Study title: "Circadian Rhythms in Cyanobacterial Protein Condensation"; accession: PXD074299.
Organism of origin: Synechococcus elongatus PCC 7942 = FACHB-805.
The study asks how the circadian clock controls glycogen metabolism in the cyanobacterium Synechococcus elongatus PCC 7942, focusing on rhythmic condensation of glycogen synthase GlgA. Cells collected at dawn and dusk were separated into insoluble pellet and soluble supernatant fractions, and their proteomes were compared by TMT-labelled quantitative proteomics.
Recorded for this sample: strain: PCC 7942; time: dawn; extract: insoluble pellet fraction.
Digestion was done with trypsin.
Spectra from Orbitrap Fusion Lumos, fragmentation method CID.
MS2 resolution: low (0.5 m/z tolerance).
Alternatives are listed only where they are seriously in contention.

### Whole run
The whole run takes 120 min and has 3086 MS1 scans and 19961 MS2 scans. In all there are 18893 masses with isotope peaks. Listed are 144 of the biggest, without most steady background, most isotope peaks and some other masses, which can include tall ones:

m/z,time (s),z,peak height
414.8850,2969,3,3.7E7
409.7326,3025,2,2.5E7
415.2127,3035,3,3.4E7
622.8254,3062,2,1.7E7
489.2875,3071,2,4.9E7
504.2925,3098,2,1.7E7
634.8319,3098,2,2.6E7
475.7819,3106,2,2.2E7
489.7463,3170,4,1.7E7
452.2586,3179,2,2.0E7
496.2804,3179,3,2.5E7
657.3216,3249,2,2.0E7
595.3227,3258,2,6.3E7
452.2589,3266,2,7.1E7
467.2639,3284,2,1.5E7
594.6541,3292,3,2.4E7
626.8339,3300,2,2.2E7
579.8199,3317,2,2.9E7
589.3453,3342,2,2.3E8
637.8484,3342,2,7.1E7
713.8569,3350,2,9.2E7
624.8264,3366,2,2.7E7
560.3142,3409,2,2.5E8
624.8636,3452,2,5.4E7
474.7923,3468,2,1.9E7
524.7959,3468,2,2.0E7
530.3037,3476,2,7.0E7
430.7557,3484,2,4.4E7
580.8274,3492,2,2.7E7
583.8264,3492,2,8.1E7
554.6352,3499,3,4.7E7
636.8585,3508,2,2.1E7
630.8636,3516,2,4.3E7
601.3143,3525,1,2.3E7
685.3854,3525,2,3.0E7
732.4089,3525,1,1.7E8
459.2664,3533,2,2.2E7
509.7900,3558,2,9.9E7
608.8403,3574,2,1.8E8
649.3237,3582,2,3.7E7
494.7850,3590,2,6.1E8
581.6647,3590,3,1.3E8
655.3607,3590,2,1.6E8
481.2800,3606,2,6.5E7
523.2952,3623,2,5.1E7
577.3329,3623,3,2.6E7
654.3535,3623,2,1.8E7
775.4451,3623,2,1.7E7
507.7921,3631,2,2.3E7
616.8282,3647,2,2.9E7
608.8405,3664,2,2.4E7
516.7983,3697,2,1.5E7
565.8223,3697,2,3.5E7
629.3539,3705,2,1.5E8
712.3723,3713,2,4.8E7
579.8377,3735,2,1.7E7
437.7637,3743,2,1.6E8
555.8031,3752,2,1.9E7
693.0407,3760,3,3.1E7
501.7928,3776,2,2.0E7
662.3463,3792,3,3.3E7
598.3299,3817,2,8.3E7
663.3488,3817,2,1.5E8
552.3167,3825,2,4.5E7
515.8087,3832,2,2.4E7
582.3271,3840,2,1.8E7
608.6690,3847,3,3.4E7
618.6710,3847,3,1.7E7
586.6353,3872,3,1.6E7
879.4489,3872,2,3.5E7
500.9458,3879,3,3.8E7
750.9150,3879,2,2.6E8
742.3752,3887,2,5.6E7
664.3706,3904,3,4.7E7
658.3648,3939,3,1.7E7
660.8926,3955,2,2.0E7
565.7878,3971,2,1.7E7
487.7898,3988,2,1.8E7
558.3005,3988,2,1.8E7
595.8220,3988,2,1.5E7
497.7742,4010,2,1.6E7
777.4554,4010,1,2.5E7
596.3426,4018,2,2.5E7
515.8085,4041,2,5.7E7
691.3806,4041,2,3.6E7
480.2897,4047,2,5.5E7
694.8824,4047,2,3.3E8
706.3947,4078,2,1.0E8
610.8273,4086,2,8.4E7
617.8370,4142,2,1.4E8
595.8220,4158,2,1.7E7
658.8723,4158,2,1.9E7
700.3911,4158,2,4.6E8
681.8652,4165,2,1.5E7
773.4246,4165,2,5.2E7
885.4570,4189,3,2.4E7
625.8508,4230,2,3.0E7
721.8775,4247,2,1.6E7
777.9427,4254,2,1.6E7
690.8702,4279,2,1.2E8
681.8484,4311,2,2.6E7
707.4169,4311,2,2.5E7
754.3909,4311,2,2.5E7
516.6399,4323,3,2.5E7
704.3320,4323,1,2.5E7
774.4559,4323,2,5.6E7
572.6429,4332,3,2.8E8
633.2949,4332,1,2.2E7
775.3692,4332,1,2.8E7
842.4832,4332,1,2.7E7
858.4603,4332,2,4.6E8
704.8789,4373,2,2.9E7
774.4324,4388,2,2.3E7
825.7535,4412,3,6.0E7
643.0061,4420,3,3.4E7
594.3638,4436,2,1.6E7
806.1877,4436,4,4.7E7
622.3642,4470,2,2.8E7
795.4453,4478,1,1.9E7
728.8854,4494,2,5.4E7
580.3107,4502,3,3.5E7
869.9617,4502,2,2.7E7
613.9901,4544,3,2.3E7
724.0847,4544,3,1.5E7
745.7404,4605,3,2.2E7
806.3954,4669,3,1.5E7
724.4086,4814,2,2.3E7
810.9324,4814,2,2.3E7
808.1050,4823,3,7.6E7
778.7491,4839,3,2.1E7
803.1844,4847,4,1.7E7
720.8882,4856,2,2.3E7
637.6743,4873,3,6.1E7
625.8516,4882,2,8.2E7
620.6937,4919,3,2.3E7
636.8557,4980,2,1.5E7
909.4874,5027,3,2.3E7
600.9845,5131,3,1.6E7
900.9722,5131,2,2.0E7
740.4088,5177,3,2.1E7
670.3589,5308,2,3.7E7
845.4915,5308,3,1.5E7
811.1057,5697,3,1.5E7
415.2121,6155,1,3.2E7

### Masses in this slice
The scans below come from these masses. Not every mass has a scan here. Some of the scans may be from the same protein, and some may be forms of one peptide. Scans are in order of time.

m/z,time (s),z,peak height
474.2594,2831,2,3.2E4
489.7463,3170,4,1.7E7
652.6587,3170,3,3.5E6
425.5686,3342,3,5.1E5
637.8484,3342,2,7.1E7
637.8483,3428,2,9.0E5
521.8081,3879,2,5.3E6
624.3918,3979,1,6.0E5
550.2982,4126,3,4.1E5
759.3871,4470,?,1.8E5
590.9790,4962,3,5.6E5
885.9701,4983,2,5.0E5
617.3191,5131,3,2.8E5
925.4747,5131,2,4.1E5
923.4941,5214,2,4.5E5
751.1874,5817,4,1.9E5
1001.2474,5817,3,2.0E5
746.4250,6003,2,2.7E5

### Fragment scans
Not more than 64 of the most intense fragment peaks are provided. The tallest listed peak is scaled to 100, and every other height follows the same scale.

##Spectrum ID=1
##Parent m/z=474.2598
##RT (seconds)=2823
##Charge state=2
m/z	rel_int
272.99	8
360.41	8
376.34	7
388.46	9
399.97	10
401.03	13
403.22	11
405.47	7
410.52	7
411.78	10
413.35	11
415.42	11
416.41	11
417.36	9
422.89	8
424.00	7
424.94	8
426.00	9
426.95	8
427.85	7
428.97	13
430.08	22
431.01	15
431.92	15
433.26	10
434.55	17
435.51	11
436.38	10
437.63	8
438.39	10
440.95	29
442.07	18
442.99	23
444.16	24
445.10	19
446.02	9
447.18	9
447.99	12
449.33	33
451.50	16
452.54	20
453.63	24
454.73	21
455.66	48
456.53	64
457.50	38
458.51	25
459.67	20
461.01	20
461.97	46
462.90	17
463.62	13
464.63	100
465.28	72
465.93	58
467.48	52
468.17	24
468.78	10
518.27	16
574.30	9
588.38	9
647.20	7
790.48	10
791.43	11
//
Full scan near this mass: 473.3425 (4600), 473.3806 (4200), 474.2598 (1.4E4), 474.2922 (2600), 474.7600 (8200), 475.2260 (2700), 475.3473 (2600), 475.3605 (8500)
Assignments: 447.18 [y4], 465.28 [p-H2O^2+], 518.27 [y5], 588.38 [b4], 647.20 [y6]
Candidate: (tmt)-AEASQGR (0.50)

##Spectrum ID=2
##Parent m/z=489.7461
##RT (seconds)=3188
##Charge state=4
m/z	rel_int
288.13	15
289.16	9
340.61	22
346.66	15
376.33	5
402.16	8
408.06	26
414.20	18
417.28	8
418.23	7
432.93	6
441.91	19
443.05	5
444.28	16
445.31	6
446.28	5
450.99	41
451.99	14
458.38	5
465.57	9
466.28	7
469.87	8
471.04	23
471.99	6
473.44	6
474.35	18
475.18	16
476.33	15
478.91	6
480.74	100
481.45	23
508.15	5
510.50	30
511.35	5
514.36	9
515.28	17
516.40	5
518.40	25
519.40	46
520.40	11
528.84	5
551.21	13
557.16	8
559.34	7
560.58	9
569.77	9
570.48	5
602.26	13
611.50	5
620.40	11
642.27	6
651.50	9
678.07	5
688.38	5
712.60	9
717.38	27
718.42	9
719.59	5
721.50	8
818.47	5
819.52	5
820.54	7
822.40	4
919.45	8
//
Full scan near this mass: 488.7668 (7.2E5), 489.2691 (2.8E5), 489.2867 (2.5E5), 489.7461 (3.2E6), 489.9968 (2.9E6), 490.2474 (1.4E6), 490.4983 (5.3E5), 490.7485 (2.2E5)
Assignments: 288.13 [y2], 414.20 [y11^3+], 417.28 [y3], 441.91 [y8-H2O^2+], 444.28 [b2], 445.31 [b2 isotope], 450.99 [y8^2+], 515.28 [b3], 516.40 [b3 isotope], 518.40 [y4], 519.40 [y9^2+], 528.84 [b8^2+], 569.77 [y10^2+], 602.26 [b4], 620.40 [y11^2+], 651.50 [b11^2+], 717.38 [b5], 718.42 [b5 isotope], 721.50 [y13^2+], 818.47 [b6], 919.45 [b7]
Candidate: (tmt)-DVASDTTHGSTHTELR (0.99)

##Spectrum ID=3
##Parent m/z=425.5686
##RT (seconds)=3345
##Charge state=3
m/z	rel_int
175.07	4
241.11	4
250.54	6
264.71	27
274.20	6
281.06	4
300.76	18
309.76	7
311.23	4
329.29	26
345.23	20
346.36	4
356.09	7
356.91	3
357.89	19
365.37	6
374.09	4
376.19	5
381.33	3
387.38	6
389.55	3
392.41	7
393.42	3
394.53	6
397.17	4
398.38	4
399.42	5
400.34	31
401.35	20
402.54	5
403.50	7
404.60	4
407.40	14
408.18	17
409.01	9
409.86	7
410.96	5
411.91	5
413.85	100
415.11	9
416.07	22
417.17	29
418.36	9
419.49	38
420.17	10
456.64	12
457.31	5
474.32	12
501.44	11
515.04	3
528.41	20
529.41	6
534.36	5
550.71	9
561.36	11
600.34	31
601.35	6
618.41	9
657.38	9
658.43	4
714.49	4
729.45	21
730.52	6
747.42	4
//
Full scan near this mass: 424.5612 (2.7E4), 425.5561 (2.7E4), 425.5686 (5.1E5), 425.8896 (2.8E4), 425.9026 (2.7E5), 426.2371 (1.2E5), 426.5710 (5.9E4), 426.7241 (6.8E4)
Assignments: 274.20 [y2], 300.76 [y6-H2O^2+], 309.76 [y6^2+], 345.23 [y3], 357.89 [b5^2+], 400.34 [b2], 419.49 [p-H2O^3+], 474.32 [y4], 501.44 [b8^2+], 528.41 [b3], 529.41 [b3 isotope], 550.71 [b9^2+], 561.36 [y5], 618.41 [y6], 657.38 [b4], 658.43 [b4 isotope], 714.49 [b5], 729.45 [y7-H2O], 730.52 [y7-H2O isotope], 747.42 [y7]
Candidate: (tmt)-GIQEGSEAVR (0.99)

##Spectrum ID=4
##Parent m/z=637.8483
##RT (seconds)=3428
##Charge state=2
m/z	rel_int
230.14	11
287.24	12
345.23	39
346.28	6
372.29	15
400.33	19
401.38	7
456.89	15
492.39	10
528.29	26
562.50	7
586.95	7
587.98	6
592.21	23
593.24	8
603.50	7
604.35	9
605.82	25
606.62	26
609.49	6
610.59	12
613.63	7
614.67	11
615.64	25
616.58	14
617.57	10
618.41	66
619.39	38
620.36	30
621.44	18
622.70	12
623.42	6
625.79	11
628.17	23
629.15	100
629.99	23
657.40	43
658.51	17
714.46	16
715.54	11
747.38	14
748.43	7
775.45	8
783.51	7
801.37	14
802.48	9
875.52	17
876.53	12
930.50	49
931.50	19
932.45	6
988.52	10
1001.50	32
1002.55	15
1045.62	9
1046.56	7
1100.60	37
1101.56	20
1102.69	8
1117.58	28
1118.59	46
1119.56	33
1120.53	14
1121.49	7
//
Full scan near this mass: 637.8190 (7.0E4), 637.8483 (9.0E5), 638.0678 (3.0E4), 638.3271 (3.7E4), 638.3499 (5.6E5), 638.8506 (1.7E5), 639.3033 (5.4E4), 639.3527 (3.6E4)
The same neutral mass as scan 3, in a different charge state. Shared peaks include scan 3's b2, b3, b4, b5, y3, y6 and y7.
Assignments: 287.24 [b1], 345.23 [y3], 372.29 [a2], 400.33 [b2], 401.38 [b2 isotope], 528.29 [b3], 618.41 [y6], 629.15 [p-H2O^2+], 657.40 [b4], 658.51 [b4 isotope], 714.46 [b5], 747.38 [y7], 748.43 [y7 isotope], 783.51 [b6-H2O], 801.37 [b6], 802.48 [b6 isotope], 875.52 [y8], 930.50 [b7], 931.50 [b7 isotope], 988.52 [y9], 1001.50 [b8], 1002.55 [b8 isotope], 1100.60 [b9], 1101.56 [b9 isotope]
Candidate: (tmt)-GIQEGSEAVR (0.99)

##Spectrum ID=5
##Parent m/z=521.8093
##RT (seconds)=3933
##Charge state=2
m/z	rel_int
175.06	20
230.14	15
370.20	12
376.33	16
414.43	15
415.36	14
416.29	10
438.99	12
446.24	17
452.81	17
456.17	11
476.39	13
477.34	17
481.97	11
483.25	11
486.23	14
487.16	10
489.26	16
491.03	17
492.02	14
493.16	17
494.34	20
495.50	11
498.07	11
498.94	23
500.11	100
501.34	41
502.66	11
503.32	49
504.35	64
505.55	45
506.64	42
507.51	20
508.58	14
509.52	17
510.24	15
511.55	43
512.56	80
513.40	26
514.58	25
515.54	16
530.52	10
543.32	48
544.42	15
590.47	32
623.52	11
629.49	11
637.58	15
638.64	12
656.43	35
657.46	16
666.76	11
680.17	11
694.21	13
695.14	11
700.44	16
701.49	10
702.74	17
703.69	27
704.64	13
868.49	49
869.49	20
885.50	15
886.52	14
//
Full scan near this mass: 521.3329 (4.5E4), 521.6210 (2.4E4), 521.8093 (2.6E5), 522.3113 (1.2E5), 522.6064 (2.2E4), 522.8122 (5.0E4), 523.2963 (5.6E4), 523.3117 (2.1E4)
Assignments: 175.06 [y1], 370.20 [y3-NH3], 414.43 [b2], 483.25 [y4-NH3], 500.11 [y4], 512.56 [p-H2O^2+], 543.32 [b3], 544.42 [b3 isotope], 656.43 [b4], 657.46 [b4 isotope], 700.44 [y6], 868.49 [b6], 869.49 [b6 isotope]
Candidate: (tmt)-LAELPDR (0.99)

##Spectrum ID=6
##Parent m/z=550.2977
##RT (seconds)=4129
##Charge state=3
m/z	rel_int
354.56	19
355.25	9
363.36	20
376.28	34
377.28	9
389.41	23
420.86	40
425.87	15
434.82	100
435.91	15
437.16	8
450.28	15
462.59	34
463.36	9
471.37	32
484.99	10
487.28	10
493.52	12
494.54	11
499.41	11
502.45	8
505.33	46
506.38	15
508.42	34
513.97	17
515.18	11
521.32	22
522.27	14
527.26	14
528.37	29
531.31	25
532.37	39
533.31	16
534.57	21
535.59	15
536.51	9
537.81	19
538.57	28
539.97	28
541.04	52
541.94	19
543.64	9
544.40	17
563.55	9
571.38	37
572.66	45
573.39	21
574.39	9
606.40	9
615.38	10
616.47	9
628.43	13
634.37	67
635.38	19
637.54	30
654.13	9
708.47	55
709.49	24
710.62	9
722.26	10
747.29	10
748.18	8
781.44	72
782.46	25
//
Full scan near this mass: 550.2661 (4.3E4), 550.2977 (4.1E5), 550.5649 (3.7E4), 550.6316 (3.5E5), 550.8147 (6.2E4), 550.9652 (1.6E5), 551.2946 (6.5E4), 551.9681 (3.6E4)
Assignments: 376.28 [y1], 377.28 [y1 isotope], 434.82 [b5^2+], 471.37 [y5^2+], 487.28 [y2-H2O], 505.33 [y2], 506.38 [y2 isotope], 508.42 [b6^2+], 539.97 [y6^2+], 571.38 [b3], 572.66 [b7^2+], 634.37 [y3], 635.38 [y3 isotope], 637.54 [b8^2+], 708.47 [b4], 709.49 [b4 isotope], 781.44 [y4], 782.46 [y4 isotope]
Candidate: (tmt)-LLN(deam)HC(cam)FEEK(tmt) (0.98)

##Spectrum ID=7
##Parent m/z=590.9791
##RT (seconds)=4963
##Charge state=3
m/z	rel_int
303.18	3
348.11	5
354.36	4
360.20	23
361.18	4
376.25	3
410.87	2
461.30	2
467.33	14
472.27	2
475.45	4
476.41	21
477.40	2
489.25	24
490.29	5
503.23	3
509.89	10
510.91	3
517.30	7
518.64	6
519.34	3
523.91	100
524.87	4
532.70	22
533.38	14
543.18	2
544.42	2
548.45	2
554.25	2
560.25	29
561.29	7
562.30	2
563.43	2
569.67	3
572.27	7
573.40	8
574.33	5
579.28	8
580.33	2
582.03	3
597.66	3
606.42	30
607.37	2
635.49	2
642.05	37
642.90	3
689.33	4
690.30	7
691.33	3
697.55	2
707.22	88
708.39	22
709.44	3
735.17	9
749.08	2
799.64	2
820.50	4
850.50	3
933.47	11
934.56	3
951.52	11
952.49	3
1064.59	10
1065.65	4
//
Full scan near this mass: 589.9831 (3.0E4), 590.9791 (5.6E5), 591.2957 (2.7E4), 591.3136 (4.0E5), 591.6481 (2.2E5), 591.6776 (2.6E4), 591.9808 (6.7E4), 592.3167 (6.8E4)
Assignments: 303.18 [y2], 360.20 [y3], 361.18 [y3 isotope], 376.25 [a2], 461.30 [y8^2+], 467.33 [b7-H2O^2+], 476.41 [b7^2+], 489.25 [y4], 490.29 [y4 isotope], 509.89 [y9-H2O^2+], 517.30 [b3], 523.91 [b8-H2O^2+], 532.70 [b8^2+], 560.25 [y5], 561.29 [y5 isotope], 606.42 [b9^2+], 642.05 [b10^2+], 689.33 [y6-H2O], 690.30 [y6-NH3], 691.33 [y6-NH3 isotope], 707.22 [y6], 708.39 [y6 isotope], 735.17 [b12^2+], 820.50 [y7], 850.50 [b6], 933.47 [b7-H2O], 934.56 [b7-H2O isotope], 951.52 [b7], 952.49 [b7 isotope], 1064.59 [b8], 1065.65 [b8 isotope]
Candidate: (tmt)-SSLAFDTIFAEGQR (0.99)

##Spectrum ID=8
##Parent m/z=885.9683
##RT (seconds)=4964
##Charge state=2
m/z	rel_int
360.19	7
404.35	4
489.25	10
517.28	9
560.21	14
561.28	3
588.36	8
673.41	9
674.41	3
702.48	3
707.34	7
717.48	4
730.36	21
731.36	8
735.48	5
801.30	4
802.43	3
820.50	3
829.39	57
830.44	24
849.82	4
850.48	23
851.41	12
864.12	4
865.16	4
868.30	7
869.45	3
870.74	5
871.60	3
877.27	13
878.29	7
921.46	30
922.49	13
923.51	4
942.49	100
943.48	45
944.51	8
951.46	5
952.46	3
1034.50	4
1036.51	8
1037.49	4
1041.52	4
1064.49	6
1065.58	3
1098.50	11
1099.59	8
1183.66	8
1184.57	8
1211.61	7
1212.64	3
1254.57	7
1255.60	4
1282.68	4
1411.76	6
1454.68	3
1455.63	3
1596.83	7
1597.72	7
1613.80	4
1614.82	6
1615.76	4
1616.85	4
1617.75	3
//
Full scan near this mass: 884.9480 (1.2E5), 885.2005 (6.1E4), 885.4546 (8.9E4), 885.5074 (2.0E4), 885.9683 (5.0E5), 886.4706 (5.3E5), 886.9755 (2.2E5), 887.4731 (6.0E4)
Same neutral mass as scan 7, at another charge and at about the same time. The peaks in common include that scan's b6, b7, b8, y3, y4, y5, y6 and y7.
Assignments: 360.19 [y3], 404.35 [b2], 489.25 [y4], 517.28 [b3], 560.21 [y5], 561.28 [y5 isotope], 588.36 [b4], 707.34 [y6], 717.48 [b5-H2O], 735.48 [b5], 820.50 [y7], 850.48 [b6], 851.41 [b6 isotope], 877.27 [p-H2O^2+], 921.46 [y8], 922.49 [y8 isotope], 951.46 [b7], 952.46 [b7 isotope], 1036.51 [y9], 1037.49 [y9 isotope], 1064.49 [b8], 1065.58 [b8 isotope], 1211.61 [b9], 1212.64 [b9 isotope], 1254.57 [y11], 1255.60 [y11 isotope], 1282.68 [b10], 1411.76 [b11], 1454.68 [y13], 1455.63 [y13 isotope], 1596.83 [b13], 1597.72 [b13 isotope]
Candidate: (tmt)-SSLAFDTIFAEGQR (0.99)

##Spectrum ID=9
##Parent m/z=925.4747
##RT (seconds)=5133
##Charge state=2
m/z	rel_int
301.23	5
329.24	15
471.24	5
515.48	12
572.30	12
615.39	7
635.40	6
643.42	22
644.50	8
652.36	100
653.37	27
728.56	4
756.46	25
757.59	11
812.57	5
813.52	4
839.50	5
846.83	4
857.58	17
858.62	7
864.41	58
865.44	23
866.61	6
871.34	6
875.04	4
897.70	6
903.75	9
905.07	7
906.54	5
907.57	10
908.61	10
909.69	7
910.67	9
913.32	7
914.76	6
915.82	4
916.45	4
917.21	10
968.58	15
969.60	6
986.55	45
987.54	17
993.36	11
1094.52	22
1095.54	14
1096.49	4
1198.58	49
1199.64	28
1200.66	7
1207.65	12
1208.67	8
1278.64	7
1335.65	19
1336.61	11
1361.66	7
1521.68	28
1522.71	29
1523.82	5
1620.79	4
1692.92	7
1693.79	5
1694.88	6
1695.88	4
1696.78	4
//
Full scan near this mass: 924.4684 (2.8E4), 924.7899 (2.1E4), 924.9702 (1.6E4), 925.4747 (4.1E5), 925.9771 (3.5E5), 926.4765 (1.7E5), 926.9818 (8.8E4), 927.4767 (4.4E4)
Assignments: 301.23 [a1], 329.24 [b1], 471.24 [y3-H2O], 515.48 [b2], 572.30 [b3], 615.39 [a4], 635.40 [y4-NH3], 643.42 [b4], 644.50 [b4 isotope], 652.36 [y4], 653.37 [y4 isotope], 728.56 [a5], 756.46 [b5], 757.59 [b5 isotope], 839.50 [b6-H2O], 857.58 [b6], 858.62 [b6 isotope], 864.41 [y6], 865.44 [y6 isotope], 916.45 [p-H2O^2+], 968.58 [b7-H2O], 969.60 [b7-H2O isotope], 986.55 [b7], 987.54 [b7 isotope], 993.36 [y7], 1094.52 [y8], 1095.54 [y8 isotope], 1198.58 [b9], 1199.64 [b9 isotope], 1207.65 [y9], 1208.67 [y9 isotope], 1278.64 [y10], 1335.65 [y11], 1336.61 [y11 isotope], 1361.66 [b10], 1521.68 [y12], 1522.71 [y12 isotope]
Candidate: (tmt)-VWGALTEPDYWQR (0.99)

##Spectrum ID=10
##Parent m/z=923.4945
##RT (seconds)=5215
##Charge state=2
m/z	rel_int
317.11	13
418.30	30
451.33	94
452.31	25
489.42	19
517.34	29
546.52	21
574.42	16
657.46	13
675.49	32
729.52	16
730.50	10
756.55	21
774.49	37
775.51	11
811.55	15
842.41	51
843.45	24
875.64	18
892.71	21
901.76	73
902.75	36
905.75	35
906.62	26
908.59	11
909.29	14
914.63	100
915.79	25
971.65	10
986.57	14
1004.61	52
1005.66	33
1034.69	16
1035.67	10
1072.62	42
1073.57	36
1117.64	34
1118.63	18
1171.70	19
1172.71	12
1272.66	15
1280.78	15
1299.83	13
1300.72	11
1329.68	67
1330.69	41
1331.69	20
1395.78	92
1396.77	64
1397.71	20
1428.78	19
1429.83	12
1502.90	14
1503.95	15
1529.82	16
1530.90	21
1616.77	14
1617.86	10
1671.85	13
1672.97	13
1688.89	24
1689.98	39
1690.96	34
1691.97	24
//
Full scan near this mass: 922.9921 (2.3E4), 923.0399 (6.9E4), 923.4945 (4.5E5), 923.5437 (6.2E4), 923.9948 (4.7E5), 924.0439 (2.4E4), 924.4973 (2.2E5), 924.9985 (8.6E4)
Assignments: 317.11 [b1], 418.30 [b2], 451.33 [y3], 452.31 [y3 isotope], 489.42 [a3], 517.34 [b3], 574.42 [b4], 657.46 [b5-H2O], 675.49 [b5], 729.52 [y5], 756.55 [b6-H2O or y13-H2O^2+], 774.49 [b6], 775.51 [b6 isotope], 842.41 [y6], 843.45 [y6 isotope], 875.64 [b7], 914.63 [p-H2O^2+], 971.65 [y7], 986.57 [b8-H2O], 1004.61 [b8], 1005.66 [b8 isotope], 1072.62 [y8], 1117.64 [b9], 1118.63 [b9 isotope], 1171.70 [y9], 1172.71 [y9 isotope], 1272.66 [y10], 1280.78 [b10], 1329.68 [y11], 1330.69 [y11 isotope], 1395.78 [b11], 1396.77 [b11 isotope], 1428.78 [y12], 1429.83 [y12 isotope], 1529.82 [y13], 1671.85 [b13], 1672.97 [b13 isotope]
Candidate: (tmt)-STVGTVTEIYDYLR (0.99)

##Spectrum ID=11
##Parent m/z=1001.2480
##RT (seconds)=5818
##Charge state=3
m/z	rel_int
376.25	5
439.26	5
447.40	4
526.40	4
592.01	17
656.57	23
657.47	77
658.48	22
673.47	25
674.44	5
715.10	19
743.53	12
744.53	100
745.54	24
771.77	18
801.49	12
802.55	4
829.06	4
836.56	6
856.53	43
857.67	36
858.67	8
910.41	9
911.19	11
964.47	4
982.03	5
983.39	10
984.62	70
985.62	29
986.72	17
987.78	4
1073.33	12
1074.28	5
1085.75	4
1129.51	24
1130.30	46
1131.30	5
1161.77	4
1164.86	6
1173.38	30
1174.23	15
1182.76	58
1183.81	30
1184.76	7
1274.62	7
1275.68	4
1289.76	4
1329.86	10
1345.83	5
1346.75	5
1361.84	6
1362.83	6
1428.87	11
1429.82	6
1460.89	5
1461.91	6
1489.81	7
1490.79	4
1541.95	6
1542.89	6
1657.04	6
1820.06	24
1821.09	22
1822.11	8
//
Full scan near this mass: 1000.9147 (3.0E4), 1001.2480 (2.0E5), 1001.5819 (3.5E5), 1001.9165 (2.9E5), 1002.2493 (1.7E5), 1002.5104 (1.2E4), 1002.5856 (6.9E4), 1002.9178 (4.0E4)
Assignments: 376.25 [y1], 447.40 [y2], 592.01 [y9^2+ or b9^2+], 657.47 [y4], 658.48 [y4 isotope], 673.47 [y10^2+], 715.10 [b11^2+], 743.53 [b5], 744.53 [y5], 745.54 [y5 isotope], 771.77 [b12^2+], 829.06 [b13^2+], 856.53 [b6], 910.41 [b14^2+ or y14^2+], 984.62 [b7], 985.62 [b7 isotope], 1073.33 [b17^2+], 1085.75 [y8], 1130.30 [y18^2+], 1173.38 [b19^2+], 1182.76 [y9 or b9], 1329.86 [b10], 1345.83 [y10], 1346.75 [y10 isotope], 1428.87 [b11], 1429.82 [b11 isotope], 1460.89 [y11], 1541.95 [b12], 1542.89 [b12 isotope], 1657.04 [b13], 1820.06 [y14 or b14]
Candidate: (tmt)-VEATLIQPTFVIDYPVEISPLAK(tmt) (0.99)

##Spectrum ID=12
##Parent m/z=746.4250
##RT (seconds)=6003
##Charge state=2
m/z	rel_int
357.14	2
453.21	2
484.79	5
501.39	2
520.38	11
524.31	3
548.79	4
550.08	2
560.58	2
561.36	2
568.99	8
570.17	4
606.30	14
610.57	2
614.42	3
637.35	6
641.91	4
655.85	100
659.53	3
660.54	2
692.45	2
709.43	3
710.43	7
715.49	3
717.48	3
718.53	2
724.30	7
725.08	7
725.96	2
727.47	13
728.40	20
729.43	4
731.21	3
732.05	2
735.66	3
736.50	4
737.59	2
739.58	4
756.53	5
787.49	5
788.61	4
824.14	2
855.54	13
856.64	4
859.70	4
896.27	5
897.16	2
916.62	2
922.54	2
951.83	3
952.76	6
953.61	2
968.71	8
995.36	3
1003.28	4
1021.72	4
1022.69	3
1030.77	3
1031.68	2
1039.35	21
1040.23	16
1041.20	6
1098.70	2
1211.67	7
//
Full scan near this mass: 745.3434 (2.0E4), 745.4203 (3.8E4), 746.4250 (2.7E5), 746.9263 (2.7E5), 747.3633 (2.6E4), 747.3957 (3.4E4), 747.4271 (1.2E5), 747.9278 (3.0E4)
Assignments: 453.21 [y4], 524.31 [y5], 637.35 [y6], 728.40 [a5], 736.50 [y7], 756.53 [b5], 855.54 [b6], 856.64 [b6 isotope], 922.54 [y8], 968.71 [b7], 1021.72 [b8-H2O], 1022.69 [b8-H2O isotope], 1211.67 [b10]
Candidate: (tmt)-GGLLWVLAGDVY (0.99)

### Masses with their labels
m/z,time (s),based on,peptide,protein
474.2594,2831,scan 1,(tmt)-AEASQGR (uncertain),"rpoC2, if the peptide is right"
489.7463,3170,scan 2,(tmt)-DVASDTTHGSTHTELR,rpoC2
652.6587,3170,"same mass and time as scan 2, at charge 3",(tmt)-DVASDTTHGSTHTELR,rpoC2
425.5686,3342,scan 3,(tmt)-GIQEGSEAVR,rpoC2
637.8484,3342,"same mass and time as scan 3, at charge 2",(tmt)-GIQEGSEAVR,rpoC2
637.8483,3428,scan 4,(tmt)-GIQEGSEAVR,rpoC2
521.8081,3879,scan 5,(tmt)-LAELPDR,uvrA
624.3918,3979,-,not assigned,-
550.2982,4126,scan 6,(tmt)-LLN(deam)HC(cam)FEEK(tmt),lysS
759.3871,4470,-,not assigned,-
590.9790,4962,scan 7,(tmt)-SSLAFDTIFAEGQR,uvrA
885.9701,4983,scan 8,(tmt)-SSLAFDTIFAEGQR,uvrA
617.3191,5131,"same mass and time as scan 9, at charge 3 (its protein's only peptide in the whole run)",(tmt)-VWGALTEPDYWQR,UDP-glucose:tetrahydrobiopterin glucosyltransferase (Q31LX1) (rests on one peptide)
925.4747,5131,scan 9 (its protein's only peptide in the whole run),(tmt)-VWGALTEPDYWQR,UDP-glucose:tetrahydrobiopterin glucosyltransferase (Q31LX1) (rests on one peptide)
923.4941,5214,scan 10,(tmt)-STVGTVTEIYDYLR,uvrA
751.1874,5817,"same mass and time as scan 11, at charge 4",(tmt)-VEATLIQPTFVIDYPVEISPLAK(tmt),lysS
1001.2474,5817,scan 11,(tmt)-VEATLIQPTFVIDYPVEISPLAK(tmt),lysS
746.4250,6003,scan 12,(tmt)-GGLLWVLAGDVY,rpoC2

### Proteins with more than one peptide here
- Scans 2, 3, 4 and 12: 3 peptides of DNA-directed RNA polymerase subunit beta' (rpoC2, Q31N15). These scans cover residues 477-488, 841-856 and 884-893 of its 1318 residues. Scan 1 may belong here too.
- Scans 5, 7, 8 and 10: 3 peptides of UvrABC system protein A (uvrA, Q31PZ0). These scans cover residues 62-75, 120-133 and 163-169 of its 1003 residues.
- Scans 6 and 11: 2 peptides of Lysine--tRNA ligase (lysS, Q31KH4). These scans cover residues 363-394 of its 504 residues.